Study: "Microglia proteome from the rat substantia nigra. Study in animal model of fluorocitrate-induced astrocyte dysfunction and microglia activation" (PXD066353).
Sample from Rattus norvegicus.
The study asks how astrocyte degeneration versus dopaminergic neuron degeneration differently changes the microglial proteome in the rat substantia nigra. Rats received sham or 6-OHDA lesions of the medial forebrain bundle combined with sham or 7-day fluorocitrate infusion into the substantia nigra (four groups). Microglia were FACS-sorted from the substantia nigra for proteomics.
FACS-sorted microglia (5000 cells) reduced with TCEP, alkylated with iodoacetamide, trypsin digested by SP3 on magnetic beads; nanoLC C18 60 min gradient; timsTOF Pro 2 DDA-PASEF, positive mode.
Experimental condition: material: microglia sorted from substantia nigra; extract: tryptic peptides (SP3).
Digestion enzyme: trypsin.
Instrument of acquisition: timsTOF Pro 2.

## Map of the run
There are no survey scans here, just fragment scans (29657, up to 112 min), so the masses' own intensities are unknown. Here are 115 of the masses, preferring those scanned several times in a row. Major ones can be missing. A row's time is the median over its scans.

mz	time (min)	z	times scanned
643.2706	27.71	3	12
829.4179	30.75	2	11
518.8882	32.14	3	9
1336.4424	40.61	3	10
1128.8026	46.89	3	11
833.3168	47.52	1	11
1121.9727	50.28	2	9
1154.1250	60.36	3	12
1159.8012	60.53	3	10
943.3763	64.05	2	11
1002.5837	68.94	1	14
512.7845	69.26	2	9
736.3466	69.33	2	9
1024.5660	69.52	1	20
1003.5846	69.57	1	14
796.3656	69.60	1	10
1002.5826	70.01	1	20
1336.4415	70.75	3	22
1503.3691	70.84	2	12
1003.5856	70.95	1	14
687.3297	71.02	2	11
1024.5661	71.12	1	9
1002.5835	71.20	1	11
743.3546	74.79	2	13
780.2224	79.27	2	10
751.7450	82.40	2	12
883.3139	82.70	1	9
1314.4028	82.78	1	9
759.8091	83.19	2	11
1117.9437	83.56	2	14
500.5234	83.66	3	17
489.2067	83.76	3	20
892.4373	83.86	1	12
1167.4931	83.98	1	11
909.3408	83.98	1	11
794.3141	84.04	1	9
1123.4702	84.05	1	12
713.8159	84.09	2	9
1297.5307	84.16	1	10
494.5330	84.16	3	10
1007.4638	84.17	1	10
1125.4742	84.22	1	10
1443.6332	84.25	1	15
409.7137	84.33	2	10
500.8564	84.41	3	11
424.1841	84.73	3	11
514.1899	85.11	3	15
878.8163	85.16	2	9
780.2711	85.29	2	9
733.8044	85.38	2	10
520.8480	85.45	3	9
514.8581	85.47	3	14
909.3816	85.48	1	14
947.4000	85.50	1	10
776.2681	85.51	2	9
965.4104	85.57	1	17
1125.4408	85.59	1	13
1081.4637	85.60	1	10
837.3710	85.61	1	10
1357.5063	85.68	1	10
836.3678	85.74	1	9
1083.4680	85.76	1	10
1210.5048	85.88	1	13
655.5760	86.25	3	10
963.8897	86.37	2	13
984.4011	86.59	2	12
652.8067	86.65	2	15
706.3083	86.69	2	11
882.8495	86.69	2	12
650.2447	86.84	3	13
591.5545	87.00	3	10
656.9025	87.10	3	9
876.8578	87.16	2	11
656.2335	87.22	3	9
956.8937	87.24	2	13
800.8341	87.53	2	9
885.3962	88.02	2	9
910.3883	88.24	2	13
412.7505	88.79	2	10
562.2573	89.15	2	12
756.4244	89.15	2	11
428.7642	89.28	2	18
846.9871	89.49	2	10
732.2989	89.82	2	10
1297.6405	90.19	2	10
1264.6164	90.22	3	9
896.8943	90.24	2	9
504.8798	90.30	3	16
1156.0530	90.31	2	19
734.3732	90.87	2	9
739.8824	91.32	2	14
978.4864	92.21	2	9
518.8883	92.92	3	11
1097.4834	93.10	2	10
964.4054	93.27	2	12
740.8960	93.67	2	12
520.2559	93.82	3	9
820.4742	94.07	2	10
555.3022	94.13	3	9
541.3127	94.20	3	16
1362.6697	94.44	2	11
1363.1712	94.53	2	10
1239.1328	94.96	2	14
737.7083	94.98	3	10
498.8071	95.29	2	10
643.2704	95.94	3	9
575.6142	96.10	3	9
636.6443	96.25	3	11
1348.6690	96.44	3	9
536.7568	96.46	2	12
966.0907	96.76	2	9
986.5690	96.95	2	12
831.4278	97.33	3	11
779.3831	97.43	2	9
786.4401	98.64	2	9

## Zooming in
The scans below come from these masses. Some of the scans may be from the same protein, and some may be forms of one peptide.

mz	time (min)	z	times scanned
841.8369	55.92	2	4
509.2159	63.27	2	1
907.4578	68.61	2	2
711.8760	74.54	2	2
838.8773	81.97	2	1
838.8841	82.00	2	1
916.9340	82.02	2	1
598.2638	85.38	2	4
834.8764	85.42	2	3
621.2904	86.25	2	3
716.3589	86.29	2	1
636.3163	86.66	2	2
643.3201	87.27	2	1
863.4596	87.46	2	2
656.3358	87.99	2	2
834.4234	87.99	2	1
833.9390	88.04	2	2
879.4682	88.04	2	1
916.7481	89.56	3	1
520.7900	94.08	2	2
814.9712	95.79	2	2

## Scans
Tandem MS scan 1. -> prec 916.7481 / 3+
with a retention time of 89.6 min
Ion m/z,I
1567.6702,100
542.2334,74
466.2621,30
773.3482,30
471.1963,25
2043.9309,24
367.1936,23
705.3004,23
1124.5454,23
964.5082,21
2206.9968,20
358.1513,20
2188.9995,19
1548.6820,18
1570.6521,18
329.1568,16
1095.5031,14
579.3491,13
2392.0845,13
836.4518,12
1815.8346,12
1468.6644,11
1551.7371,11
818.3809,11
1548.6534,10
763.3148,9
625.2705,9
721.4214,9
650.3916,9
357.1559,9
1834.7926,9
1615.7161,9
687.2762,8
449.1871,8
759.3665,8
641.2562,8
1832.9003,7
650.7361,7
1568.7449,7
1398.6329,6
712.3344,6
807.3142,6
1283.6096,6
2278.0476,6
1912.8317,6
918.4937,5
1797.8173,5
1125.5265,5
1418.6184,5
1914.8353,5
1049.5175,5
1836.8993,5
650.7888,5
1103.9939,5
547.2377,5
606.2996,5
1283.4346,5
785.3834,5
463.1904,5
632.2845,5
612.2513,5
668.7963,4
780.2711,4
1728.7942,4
Call: [Acetyl]-AGWNAYIDSLM[Oxidation]ADGTC[Carbamidomethyl]QDAAIVGYK
Conf.: 0.99
Explained peaks: 329.1568 is a3, 357.1559 is b3, 358.1513 is internal GWN, 367.1936 is y3, 466.2621 is y4, 471.1963 is b4, 542.2334 is b5, 579.3491 is y5, 650.3916 is y6, 687.2762 is b6-H2O, 705.3004 is b6, 721.4214 is y7, 818.3809 is b7, 836.4518 is y8, 964.5082 is y9, 1095.5031 is y20-NH3++, 1103.9939 is y20++, 1124.5454 is y10, 1468.6644 is y14, 1615.7161 is y15, 1728.7942 is y16, 1797.8173 is y17-H2O, 1815.8346 is y17, 1912.8317 is y18-H2O, 2043.9309 is y19, 2188.9995 is y20-H2O, 2206.9968 is y20, 2278.0476 is y21, 2392.0845 is y22

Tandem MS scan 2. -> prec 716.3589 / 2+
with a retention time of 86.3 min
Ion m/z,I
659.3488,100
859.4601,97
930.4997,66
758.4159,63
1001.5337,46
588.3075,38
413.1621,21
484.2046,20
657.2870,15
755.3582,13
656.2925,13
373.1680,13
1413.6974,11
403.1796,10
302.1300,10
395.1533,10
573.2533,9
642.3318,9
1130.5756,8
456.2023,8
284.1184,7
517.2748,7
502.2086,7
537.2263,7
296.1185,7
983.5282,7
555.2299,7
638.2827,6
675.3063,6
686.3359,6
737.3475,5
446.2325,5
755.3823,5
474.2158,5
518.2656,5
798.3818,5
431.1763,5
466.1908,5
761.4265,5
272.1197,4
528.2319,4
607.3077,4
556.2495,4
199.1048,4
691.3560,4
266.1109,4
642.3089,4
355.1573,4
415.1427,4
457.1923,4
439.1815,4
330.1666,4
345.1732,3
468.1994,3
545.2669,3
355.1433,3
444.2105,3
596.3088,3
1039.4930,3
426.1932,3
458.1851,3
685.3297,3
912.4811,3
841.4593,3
Call: EATEAATVAAAAEAR
Conf.: 0.99
Explained peaks: 302.1300 is b3, 373.1680 is internal ATEA, 403.1796 is a4, 413.1621 is b4-H2O, 431.1763 is b4, 446.2325 is y4, 474.2158 is a5, 484.2046 is b5-H2O, 502.2086 is b5, 517.2748 is y5, 555.2299 is b6-H2O, 573.2533 is b6, 588.3075 is y6, 607.3077 is y13-H2O++, 642.3318 is y7-NH3, 656.2925 is b7-H2O, 659.3488 is y7, 755.3582 is b8-H2O, 758.4159 is y8, 841.4593 is y9-H2O, 859.4601 is y9, 912.4811 is y10-H2O, 930.4997 is y10, 983.5282 is y11-H2O, 1001.5337 is y11, 1039.4930 is b12-H2O, 1130.5756 is y12

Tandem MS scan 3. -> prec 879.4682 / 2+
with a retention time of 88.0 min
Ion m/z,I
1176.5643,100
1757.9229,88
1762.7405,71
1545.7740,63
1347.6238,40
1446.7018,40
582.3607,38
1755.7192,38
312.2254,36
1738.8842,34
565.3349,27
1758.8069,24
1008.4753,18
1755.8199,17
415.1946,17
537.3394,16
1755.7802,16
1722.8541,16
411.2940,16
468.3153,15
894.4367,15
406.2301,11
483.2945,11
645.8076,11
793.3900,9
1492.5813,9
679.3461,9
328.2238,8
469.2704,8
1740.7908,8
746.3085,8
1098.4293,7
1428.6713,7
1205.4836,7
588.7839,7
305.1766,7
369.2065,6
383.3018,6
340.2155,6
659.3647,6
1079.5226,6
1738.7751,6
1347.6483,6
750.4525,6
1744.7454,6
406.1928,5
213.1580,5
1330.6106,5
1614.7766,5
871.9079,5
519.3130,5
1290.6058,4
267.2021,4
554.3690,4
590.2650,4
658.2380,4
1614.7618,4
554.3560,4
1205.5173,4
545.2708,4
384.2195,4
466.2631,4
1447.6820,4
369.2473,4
Call: VIVVGNPANTNC[Carbamidomethyl]LTASK
Conf.: 0.99
Explained peaks: 213.1580 is b2, 305.1766 is y3, 312.2254 is b3, 369.2473 is internal IVVG, 383.3018 is a4, 406.2301 is y4, 411.2940 is b4, 468.3153 is b5, 519.3130 is y5, 554.3690 is a6, 565.3349 is b6-NH3, 582.3607 is b6, 588.7839 is y11++, 645.8076 is y12++, 679.3461 is y6, 750.4525 is b8, 793.3900 is y7, 894.4367 is y8, 1008.4753 is y9, 1079.5226 is y10, 1176.5643 is y11, 1290.6058 is y12, 1330.6106 is y13-NH3, 1347.6238 is y13, 1428.6713 is y14-H2O, 1446.7018 is y14, 1545.7740 is y15, 1757.9229 is prec

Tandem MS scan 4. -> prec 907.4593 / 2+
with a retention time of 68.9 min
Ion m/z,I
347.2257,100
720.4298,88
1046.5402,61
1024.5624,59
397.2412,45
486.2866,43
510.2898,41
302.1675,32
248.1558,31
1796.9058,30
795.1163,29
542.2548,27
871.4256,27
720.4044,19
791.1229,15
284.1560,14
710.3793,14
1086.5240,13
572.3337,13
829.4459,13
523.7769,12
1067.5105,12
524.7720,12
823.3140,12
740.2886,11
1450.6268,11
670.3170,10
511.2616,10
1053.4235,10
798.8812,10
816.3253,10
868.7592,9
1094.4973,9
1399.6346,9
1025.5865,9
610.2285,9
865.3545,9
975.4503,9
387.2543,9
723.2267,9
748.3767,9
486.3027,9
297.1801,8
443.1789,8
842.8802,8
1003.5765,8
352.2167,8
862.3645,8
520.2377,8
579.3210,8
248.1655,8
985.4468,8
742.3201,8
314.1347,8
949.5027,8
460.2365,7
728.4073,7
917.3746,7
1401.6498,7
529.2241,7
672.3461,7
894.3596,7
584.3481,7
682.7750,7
Call: SITIANQTNC[Trioxidation]PLYVTK
Conf.: 0.90
Explained peaks: 248.1558 is y2, 284.1560 is b3-H2O, 302.1675 is b3, 347.2257 is y3, 397.2412 is b4-H2O, 486.2866 is b5, 510.2898 is y4, 710.3793 is b7-H2O, 720.4298 is y6, 728.4073 is b7, 798.8812 is y14-NH3++, 829.4459 is b8, 871.4256 is y7, 985.4468 is y8, 1086.5240 is y9, 1094.4973 is b10, 1399.6346 is y12, 1450.6268 is b13-NH3

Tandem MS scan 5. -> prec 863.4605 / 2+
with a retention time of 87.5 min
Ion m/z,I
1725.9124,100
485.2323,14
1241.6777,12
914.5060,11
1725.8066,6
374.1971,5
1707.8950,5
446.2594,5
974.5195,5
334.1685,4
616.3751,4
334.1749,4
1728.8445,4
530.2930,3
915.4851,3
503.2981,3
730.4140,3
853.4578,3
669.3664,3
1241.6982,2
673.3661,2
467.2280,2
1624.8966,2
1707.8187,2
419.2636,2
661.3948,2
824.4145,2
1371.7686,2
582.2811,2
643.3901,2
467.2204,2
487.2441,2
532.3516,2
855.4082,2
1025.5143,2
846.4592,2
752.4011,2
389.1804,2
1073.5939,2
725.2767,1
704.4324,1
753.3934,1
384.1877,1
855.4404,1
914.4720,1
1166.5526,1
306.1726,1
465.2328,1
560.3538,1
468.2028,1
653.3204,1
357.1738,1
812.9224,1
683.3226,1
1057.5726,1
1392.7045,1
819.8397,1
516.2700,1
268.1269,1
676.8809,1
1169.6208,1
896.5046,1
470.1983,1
Call: TPSAQPAVTTVQEQLR
Conf.: 0.99
Explained peaks: 268.1269 is b3-H2O, 357.1738 is b4, 467.2280 is b5-H2O, 468.2028 is b5-NH3, 485.2323 is b5, 582.2811 is b6, 653.3204 is b7, 673.3661 is y5, 752.4011 is b8, 812.9224 is y15++, 853.4578 is b9, 974.5195 is y8, 1073.5939 is y9, 1241.6777 is y11, 1624.8966 is y15, 1725.9124 is prec

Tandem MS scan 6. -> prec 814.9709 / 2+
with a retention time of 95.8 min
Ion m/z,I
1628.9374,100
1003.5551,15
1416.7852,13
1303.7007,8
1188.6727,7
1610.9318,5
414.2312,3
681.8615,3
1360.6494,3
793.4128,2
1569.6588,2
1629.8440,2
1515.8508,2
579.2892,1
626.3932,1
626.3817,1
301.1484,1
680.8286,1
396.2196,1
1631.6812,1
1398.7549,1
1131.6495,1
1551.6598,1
Call: LVNNGKPITIFQER
Conf.: 0.90
Explained peaks: 579.2892 is y4, 793.4128 is y6, 1003.5551 is y8, 1131.6495 is y9, 1188.6727 is y10, 1398.7549 is y12-H2O

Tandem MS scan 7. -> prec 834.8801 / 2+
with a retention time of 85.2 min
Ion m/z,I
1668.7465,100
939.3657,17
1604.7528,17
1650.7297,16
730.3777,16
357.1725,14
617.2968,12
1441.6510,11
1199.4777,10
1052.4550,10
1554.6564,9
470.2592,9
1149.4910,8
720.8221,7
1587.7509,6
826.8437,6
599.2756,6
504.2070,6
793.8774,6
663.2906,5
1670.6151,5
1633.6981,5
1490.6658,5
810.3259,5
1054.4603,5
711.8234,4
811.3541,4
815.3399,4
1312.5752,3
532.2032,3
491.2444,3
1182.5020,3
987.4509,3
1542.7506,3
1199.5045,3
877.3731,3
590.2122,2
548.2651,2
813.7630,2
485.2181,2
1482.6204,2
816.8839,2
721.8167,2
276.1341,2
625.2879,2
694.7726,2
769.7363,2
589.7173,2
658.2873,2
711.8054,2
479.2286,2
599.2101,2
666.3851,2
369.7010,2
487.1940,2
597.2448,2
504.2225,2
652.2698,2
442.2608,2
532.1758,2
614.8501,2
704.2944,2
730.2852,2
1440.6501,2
Call: IDQLM[Oxidation]IEM[Oxidation]DGTENK
Conf.: 0.99
Explained peaks: 357.1725 is b3, 470.2592 is b4, 491.2444 is y4, 504.2070 is internal DQLM[Oxidation], 548.2651 is y5, 599.2756 is b5-H2O, 617.2968 is b5, 663.2906 is y6, 711.8234 is y12-H2O++, 720.8221 is y12++, 730.3777 is b6, 810.3259 is y7, 939.3657 is y8, 1052.4550 is y9, 1199.5045 is y10, 1312.5752 is y11, 1440.6501 is y12, 1668.7465 is prec

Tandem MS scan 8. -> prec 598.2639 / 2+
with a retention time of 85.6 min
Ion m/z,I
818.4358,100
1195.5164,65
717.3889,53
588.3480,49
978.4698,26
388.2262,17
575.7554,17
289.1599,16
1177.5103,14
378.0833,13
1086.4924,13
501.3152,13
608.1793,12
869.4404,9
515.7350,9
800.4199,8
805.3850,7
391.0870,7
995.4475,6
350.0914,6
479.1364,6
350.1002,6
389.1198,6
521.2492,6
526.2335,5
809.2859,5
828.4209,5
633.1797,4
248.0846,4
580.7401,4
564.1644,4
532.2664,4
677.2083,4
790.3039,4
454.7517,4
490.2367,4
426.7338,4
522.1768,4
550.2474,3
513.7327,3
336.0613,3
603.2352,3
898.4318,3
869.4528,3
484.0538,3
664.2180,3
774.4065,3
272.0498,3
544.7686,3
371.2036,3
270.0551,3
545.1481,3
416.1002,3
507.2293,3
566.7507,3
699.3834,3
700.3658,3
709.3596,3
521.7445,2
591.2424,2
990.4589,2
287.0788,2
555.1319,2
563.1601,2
Call: M[Oxidation]GENC[Carbamidomethyl]SVLNR
Conf.: 0.85
Other contenders: M[Oxidation]GENC[Carbamidomethyl]SLVNR (confidence 0.05)
These differ by one swap of neighbours.
Explained peaks (first sequence): 289.1599 is y2, 501.3152 is y4, 515.7350 is y9-H2O++, 588.3480 is y5, 608.1793 is b5, 677.2083 is b6-H2O, 1195.5164 is prec

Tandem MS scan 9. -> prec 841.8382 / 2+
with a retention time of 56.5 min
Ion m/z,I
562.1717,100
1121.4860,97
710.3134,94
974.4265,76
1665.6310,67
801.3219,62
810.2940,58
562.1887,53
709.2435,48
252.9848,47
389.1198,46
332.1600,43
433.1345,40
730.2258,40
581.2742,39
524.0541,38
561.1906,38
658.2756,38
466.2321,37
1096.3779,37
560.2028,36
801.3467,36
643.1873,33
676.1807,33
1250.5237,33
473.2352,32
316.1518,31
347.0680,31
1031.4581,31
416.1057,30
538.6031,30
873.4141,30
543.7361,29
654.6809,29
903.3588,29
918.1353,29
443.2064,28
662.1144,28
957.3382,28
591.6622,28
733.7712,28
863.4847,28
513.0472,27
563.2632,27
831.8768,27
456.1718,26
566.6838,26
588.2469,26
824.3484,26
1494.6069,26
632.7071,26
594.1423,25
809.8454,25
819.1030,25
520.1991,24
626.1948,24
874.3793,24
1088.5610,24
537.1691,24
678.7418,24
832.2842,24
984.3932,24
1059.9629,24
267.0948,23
Call: [Acetyl]-M[Oxidation]ENEFTYEDYQR
Conf.: 0.99
Explained peaks: 416.1057 is b3-NH3, 433.1345 is b3, 466.2321 is y3, 520.1991 is internal ENEF, 562.1887 is b4, 563.2632 is y4-H2O, 581.2742 is y4, 709.2435 is b5, 710.3134 is y5, 810.2940 is b6, 974.4265 is y7, 1121.4860 is y8, 1250.5237 is y9

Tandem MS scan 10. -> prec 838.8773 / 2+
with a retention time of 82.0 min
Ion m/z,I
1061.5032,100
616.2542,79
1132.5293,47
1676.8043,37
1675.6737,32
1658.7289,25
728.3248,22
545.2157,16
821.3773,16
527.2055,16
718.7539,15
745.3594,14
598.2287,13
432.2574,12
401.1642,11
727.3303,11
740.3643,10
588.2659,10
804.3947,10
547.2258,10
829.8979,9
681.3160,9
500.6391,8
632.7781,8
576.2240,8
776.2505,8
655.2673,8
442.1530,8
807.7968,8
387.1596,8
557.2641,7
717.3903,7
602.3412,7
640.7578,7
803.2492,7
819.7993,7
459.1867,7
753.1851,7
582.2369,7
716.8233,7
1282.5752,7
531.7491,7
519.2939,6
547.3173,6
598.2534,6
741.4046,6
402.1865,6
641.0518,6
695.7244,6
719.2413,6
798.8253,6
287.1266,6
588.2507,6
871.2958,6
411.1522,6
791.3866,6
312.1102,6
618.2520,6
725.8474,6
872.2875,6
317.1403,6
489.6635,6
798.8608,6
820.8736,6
Call: SQEEAAPC[Carbamidomethyl]SPTSSLGR
Conf.: 0.90
Explained peaks: 317.1403 is a3, 401.1642 is internal EEAA, 432.2574 is y4, 519.2939 is y5, 527.2055 is b5-H2O, 545.2157 is b5, 588.2659 is a6, 598.2534 is b6-H2O, 616.2542 is b6, 717.3903 is y7, 1061.5032 is y10, 1132.5293 is y11

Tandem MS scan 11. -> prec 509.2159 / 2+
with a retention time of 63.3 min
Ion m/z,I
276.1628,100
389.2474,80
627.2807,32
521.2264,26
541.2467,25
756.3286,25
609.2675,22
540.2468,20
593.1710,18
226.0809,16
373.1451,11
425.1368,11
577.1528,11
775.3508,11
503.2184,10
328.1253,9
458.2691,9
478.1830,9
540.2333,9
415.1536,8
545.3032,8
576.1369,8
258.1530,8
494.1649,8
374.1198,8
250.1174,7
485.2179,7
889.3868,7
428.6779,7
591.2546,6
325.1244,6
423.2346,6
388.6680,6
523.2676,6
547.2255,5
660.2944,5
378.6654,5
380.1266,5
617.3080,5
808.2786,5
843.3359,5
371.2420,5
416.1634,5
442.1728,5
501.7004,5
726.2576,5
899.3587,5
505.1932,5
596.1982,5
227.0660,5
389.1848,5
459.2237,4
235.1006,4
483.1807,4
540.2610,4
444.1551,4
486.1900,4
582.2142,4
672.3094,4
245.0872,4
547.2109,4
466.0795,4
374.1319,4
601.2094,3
Call: ENFSC[Trioxidation]LTR
Conf.: 0.90
Explained peaks: 226.0809 is b2-H2O, 227.0660 is b2-NH3, 258.1530 is y2-H2O, 276.1628 is y2, 371.2420 is y3-H2O, 373.1451 is b3-H2O, 374.1319 is b3-NH3, 378.6654 is y6-H2O++, 389.2474 is y3, 540.2468 is y4, 609.2675 is y5-H2O, 627.2807 is y5, 756.3286 is y6-H2O

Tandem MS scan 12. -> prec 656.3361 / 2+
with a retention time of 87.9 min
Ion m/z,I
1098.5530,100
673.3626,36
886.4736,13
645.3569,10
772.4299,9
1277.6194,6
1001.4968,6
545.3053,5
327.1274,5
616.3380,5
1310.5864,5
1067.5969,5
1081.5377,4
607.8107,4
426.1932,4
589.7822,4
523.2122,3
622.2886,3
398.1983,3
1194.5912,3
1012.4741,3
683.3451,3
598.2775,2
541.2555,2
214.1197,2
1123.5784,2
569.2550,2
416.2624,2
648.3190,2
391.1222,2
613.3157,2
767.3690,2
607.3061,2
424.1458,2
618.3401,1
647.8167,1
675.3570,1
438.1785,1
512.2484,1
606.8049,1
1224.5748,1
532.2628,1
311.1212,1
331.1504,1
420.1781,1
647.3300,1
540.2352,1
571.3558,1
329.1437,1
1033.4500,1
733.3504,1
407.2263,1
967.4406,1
Call: none found

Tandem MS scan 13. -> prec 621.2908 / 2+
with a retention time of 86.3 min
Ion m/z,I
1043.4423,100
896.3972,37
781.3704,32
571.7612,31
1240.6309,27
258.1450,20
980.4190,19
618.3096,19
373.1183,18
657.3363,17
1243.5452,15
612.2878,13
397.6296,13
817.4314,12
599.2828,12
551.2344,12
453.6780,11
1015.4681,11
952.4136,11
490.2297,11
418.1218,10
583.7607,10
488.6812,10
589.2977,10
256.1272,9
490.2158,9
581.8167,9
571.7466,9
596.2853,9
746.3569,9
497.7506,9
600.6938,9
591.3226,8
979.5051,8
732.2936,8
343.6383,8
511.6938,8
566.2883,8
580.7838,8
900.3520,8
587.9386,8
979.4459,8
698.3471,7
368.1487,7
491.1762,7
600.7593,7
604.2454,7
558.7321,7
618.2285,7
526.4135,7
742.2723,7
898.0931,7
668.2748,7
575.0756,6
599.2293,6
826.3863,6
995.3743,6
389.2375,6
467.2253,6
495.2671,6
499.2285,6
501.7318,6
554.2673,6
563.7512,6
Call: VVM[Oxidation]DYNN[Deamidated]LEK
Conf.: 0.60
Other contenders: VVM[Oxidation]DYN[Deamidated]NLEK (confidence 0.35)
Same sequence; the site is what is uncertain.
Explained peaks (first sequence): 258.1450 is y2-H2O, 389.2375 is y3, 571.7612 is y9++, 612.2878 is prec-H2O++, 618.3096 is y5, 781.3704 is y6, 896.3972 is y7, 1043.4423 is y8

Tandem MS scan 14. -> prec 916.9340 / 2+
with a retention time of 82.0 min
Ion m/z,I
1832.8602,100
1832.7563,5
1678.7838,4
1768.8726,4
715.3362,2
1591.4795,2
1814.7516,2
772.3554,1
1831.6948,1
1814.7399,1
Call: GPPGPM[Oxidation]GPP[Oxidation]GLAGPP[Oxidation]GESGR
Conf.: 0.15
Other contenders: GPP[Oxidation]GPM[Oxidation]GPPGLAGPP[Oxidation]GESGR (confidence 0.15)
Same sequence; the site is what is uncertain.
Explained peaks (first sequence): 715.3362 is y7, 772.3554 is y8, 1678.7838 is y18, 1832.8602 is prec

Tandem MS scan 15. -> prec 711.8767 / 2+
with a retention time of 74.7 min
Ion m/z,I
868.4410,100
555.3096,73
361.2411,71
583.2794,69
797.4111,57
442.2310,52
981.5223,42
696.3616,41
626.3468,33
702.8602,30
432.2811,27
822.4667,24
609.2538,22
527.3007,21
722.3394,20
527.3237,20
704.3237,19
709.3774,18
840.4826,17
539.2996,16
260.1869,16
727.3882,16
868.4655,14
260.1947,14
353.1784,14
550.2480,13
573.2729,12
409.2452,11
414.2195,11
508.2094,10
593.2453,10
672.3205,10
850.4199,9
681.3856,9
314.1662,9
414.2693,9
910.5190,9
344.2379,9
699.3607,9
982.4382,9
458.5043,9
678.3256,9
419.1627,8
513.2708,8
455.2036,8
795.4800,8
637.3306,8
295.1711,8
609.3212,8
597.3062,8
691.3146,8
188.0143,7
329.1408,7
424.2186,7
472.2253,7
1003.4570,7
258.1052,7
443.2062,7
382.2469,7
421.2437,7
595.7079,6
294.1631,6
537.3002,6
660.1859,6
Call: LAEQIATLC[Trioxidation]ATLK
Conf.: 0.90
Explained peaks: 258.1052 is internal EQ, 260.1947 is y2, 314.1662 is b3, 361.2411 is y3, 414.2693 is y4-H2O, 424.2186 is b4-H2O, 432.2811 is y4, 442.2310 is b4, 537.3002 is b5-H2O, 555.3096 is b5, 583.2794 is y5, 609.3212 is b6-NH3, 626.3468 is b6, 696.3616 is y6, 702.8602 is prec-H2O++, 709.3774 is b7-H2O, 727.3882 is b7, 797.4111 is y7, 822.4667 is b8-H2O, 840.4826 is b8, 850.4199 is y8-H2O, 868.4410 is y8, 981.5223 is y9

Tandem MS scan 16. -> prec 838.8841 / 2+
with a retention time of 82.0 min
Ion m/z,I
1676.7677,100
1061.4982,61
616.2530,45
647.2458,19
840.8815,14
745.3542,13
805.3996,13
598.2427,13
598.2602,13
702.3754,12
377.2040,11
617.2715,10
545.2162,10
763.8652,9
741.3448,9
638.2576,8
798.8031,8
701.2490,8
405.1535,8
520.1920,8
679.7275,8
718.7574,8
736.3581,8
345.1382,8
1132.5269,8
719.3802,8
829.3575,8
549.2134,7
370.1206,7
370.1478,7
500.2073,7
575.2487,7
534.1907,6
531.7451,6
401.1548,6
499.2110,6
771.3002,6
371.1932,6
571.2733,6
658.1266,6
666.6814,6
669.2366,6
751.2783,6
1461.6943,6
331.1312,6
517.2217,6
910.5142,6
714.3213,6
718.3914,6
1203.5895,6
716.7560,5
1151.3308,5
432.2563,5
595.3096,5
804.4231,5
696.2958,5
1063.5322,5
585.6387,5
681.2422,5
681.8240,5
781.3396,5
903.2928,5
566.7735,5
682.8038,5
Same precursor as scan 10 and at about the same time. Shared peaks include scan 10's b5, b6, y4, y10 and y11.
Call: SQEEAAPC[Carbamidomethyl]SPTSSLGR
Conf.: 0.90
Explained peaks: 345.1382 is b3, 432.2563 is y4, 517.2217 is a5, 545.2162 is b5, 566.7735 is y11++, 598.2427 is b6-H2O, 616.2530 is b6, 696.2958 is b7-NH3, 804.4231 is y8, 1061.4982 is y10, 1132.5269 is y11, 1203.5895 is y12

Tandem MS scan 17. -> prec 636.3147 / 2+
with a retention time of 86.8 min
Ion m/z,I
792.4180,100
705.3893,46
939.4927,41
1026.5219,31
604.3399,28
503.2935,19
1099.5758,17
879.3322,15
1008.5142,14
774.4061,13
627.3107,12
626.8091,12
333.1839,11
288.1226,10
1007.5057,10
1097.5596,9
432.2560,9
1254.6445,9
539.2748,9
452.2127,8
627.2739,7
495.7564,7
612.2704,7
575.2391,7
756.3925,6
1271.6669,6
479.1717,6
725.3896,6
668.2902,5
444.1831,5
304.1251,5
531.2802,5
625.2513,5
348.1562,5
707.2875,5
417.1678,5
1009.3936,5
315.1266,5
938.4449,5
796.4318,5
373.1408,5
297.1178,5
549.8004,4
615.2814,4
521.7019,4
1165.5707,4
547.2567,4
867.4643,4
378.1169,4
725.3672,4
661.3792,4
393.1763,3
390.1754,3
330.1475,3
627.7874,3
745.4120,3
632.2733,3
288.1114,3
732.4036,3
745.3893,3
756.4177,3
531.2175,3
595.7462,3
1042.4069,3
Call: SSASFSTTAVSAR
Conf.: 0.99
Explained peaks: 315.1266 is b4-H2O, 333.1839 is y3, 393.1763 is internal SASF, 432.2560 is y4, 503.2935 is y5, 604.3399 is y6, 627.3107 is prec-H2O++, 668.2902 is b7, 705.3893 is y7, 774.4061 is y8-H2O, 792.4180 is y8, 939.4927 is y9, 1008.5142 is y10-H2O, 1026.5219 is y10, 1097.5596 is y11

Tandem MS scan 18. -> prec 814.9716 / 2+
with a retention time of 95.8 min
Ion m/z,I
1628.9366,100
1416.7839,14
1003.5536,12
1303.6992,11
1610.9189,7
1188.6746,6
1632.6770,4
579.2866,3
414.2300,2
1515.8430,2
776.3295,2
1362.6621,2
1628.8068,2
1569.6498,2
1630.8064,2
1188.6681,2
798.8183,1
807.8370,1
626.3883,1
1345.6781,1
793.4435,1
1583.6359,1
Same precursor as scan 6 and at about the same time. The peaks in common include that scan's y4, y8 and y10.
Call: LVNNGKPITIFQER
Conf.: 0.90
Explained peaks: 579.2866 is y4, 1003.5536 is y8, 1188.6746 is y10, 1416.7839 is y12, 1515.8430 is y13

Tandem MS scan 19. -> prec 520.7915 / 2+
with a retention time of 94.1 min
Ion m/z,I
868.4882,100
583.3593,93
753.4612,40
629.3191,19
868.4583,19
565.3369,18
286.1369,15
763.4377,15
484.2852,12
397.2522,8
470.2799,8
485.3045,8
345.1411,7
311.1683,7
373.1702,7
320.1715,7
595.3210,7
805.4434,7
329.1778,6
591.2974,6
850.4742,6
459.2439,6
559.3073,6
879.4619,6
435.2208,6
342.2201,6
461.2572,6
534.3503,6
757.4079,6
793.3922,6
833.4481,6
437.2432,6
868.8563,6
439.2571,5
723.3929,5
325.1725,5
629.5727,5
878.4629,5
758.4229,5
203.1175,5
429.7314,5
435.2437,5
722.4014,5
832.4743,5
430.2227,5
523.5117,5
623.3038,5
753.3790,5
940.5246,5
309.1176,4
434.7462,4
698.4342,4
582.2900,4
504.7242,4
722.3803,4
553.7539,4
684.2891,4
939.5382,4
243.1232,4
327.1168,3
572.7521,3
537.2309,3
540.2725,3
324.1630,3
Call: TADGIVSHLK
Conf.: 0.99
Explained peaks: 286.1369 is internal DGI, 345.1411 is b4, 397.2522 is y3, 434.7462 is y8++, 435.2437 is y8++ iso1, 461.2572 is y9-H2O++, 484.2852 is y4, 565.3369 is y5-H2O, 583.3593 is y5, 753.4612 is y7, 850.4742 is y8-H2O, 868.4882 is y8, 939.5382 is y9

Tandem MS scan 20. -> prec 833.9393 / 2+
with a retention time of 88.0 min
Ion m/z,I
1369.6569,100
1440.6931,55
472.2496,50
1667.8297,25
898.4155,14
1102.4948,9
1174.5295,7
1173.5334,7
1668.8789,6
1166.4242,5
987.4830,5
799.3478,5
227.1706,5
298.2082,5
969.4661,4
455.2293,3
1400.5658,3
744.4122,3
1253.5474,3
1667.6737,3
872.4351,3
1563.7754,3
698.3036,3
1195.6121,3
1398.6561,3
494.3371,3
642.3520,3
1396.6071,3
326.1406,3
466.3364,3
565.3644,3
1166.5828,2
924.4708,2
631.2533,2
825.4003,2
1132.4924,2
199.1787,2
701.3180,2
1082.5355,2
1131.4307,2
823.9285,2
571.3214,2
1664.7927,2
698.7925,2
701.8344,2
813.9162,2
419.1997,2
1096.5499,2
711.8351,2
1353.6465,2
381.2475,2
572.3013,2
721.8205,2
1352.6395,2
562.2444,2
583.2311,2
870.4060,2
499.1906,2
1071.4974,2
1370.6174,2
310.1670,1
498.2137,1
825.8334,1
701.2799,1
Call: LIAPVADDETAVPNNK
Conf.: 0.99
Explained peaks: 199.1787 is a2, 298.2082 is b3, 381.2475 is internal IAPV, 455.2293 is y4-NH3, 466.3364 is a5, 472.2496 is y4, 494.3371 is b5, 498.2137 is internal PVADD, 565.3644 is b6, 571.3214 is y5, 642.3520 is y6, 711.8351 is y14-H2O++, 872.4351 is y8, 924.4708 is b9, 969.4661 is y9-H2O, 987.4830 is y9, 1096.5499 is b11, 1102.4948 is y10, 1173.5334 is y11, 1174.5295 is y11 iso1, 1195.6121 is b12, 1352.6395 is y13-NH3, 1353.6465 is y13-NH3 iso1, 1369.6569 is y13, 1440.6931 is y14

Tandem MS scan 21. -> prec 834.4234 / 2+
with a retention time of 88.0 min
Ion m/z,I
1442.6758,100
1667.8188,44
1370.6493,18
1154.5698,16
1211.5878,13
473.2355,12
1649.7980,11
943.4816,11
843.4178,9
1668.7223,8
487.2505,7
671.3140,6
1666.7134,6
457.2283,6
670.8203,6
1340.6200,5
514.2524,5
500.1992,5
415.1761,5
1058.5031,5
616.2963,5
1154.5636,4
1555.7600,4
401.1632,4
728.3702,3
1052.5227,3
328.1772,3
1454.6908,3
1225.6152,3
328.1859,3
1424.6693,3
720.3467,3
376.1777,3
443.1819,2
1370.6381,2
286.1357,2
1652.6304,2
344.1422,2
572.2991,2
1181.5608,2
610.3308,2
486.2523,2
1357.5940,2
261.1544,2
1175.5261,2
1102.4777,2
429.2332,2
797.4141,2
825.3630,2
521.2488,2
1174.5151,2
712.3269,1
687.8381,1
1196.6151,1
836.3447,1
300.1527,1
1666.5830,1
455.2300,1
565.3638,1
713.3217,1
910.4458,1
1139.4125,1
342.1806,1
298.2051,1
Call: LIAPVADDETAVPN[Deamidated]NK
Conf.: 0.35
Explained peaks: 261.1544 is y2, 376.1777 is y3, 473.2355 is y4, 565.3638 is b6, 572.2991 is y5, 712.3269 is y14-H2O++, 1174.5151 is y11, 1175.5261 is y11 iso1, 1370.6381 is y13

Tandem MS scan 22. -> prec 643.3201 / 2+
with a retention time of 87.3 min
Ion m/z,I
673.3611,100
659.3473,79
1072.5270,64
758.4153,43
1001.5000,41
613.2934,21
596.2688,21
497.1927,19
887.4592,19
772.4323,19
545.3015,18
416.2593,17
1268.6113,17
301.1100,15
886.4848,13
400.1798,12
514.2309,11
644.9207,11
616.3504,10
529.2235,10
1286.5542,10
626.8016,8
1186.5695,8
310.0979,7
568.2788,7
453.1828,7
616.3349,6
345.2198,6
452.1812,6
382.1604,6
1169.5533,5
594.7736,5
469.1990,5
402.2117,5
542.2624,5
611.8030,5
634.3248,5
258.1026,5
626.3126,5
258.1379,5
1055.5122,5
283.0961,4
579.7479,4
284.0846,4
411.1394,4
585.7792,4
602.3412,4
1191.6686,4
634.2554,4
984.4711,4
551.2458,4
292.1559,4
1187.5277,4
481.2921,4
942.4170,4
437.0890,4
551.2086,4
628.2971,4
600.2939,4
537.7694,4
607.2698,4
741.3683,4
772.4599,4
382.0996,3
Call: VNADNVGAEALGR
Conf.: 0.90
Explained peaks: 301.1100 is internal NAD, 345.2198 is y3, 400.1798 is b4, 416.2593 is y4, 497.1927 is b5-NH3, 514.2309 is b5, 545.3015 is y5, 596.2688 is b6-NH3, 613.2934 is b6, 616.3349 is y6, 634.3248 is prec-H2O++, 673.3611 is y7, 772.4323 is y8, 886.4848 is y9, 984.4711 is y10-NH3, 1001.5000 is y10, 1055.5122 is y11-NH3, 1072.5270 is y11, 1169.5533 is y12-NH3, 1186.5695 is y12

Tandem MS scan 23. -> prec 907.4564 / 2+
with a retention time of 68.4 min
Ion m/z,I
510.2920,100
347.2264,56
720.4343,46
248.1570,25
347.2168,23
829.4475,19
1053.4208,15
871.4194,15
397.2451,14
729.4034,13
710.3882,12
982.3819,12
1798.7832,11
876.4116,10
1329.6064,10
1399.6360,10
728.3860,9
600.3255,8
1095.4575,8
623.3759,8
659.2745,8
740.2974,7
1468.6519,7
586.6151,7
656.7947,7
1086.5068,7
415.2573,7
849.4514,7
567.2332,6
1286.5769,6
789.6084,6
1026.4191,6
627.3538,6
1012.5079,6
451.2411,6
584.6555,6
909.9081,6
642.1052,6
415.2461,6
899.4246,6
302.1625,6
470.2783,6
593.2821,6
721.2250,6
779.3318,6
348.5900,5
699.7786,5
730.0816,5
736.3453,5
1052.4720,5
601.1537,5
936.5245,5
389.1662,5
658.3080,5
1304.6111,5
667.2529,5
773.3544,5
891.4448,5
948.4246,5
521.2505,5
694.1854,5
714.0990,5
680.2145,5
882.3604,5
The same precursor as scan 4 and at about the same time. Recurring here: scan 4's b8, y2, y3, y4, y6, y7, y9 and y12.
Call: SITIANQTNC[Trioxidation]PLYVTK
Conf.: 0.90
Explained peaks: 248.1570 is y2, 347.2264 is y3, 397.2451 is b4-H2O, 415.2573 is b4, 510.2920 is y4, 600.3255 is b6, 623.3759 is y5, 710.3882 is b7-H2O, 720.4343 is y6, 728.3860 is b7, 829.4475 is b8, 871.4194 is y7, 1086.5068 is y9, 1304.6111 is b12, 1399.6360 is y12

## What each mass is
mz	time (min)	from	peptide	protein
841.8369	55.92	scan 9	[Acetyl]-M[Oxidation]ENEFTYEDYQR	Pnp
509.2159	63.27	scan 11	ENFSC[Trioxidation]LTR	Mdh1
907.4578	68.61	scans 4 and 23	SITIANQTNC[Trioxidation]PLYVTK	Dpysl2
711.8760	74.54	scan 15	LAEQIATLC[Trioxidation]ATLK	Stxbp1
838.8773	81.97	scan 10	SQEEAAPC[Carbamidomethyl]SPTSSLGR	Bin2
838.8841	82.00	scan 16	SQEEAAPC[Carbamidomethyl]SPTSSLGR	Bin2
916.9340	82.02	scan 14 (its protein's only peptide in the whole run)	GPPGPM[Oxidation]GPP[Oxidation]GLAGPP[Oxidation]GESGR (only a guess)	Col1a1, if the peptide is right (rests on one peptide)
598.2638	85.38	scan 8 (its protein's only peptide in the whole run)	M[Oxidation]GENC[Carbamidomethyl]SVLNR	Uncharacterized protein (A0A096MK07) (rests on one peptide)
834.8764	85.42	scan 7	IDQLM[Oxidation]IEM[Oxidation]DGTENK	Eno1
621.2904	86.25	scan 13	VVM[Oxidation]DYNN[Deamidated]LEK (site uncertain)	Pnp
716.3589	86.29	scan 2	EATEAATVAAAAEAR	Vat1
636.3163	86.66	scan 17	SSASFSTTAVSAR	Stxbp1
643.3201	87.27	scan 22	VNADNVGAEALGR	Hemoglobin subunit beta-2 (P11517) (or a close relative)
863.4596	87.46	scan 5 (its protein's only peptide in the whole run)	TPSAQPAVTTVQEQLR	Pld4 (rests on one peptide)
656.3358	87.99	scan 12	unknown	-
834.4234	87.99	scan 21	LIAPVADDETAVPN[Deamidated]NK (only a guess)	Ldhb, if the peptide is right
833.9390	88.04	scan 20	LIAPVADDETAVPNNK	Ldhb
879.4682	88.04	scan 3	VIVVGNPANTNC[Carbamidomethyl]LTASK	Mdh1
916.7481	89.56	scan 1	[Acetyl]-AGWNAYIDSLM[Oxidation]ADGTC[Carbamidomethyl]QDAAIVGYK	Pfn1
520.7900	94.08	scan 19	TADGIVSHLK	Pdia3
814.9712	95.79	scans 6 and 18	LVNNGKPITIFQER	a variant or close relative of Gapdh

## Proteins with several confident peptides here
- Scans 3 and 11: 2 peptides of Malate dehydrogenase, cytoplasmic (Mdh1, O88989). These scans cover residues 126-142 and 150-157 of its 334 residues.
- Scans 9 and 13: 2 peptides of Purine nucleoside phosphorylase (Pnp, P85973). These scans cover residues 1-12 and 245-254 of its 289 residues.
- Scans 15 and 17: 2 peptides of Syntaxin-binding protein 1 (Stxbp1, P61765). These scans cover residues 172-184 and 506-518 of its 594 residues.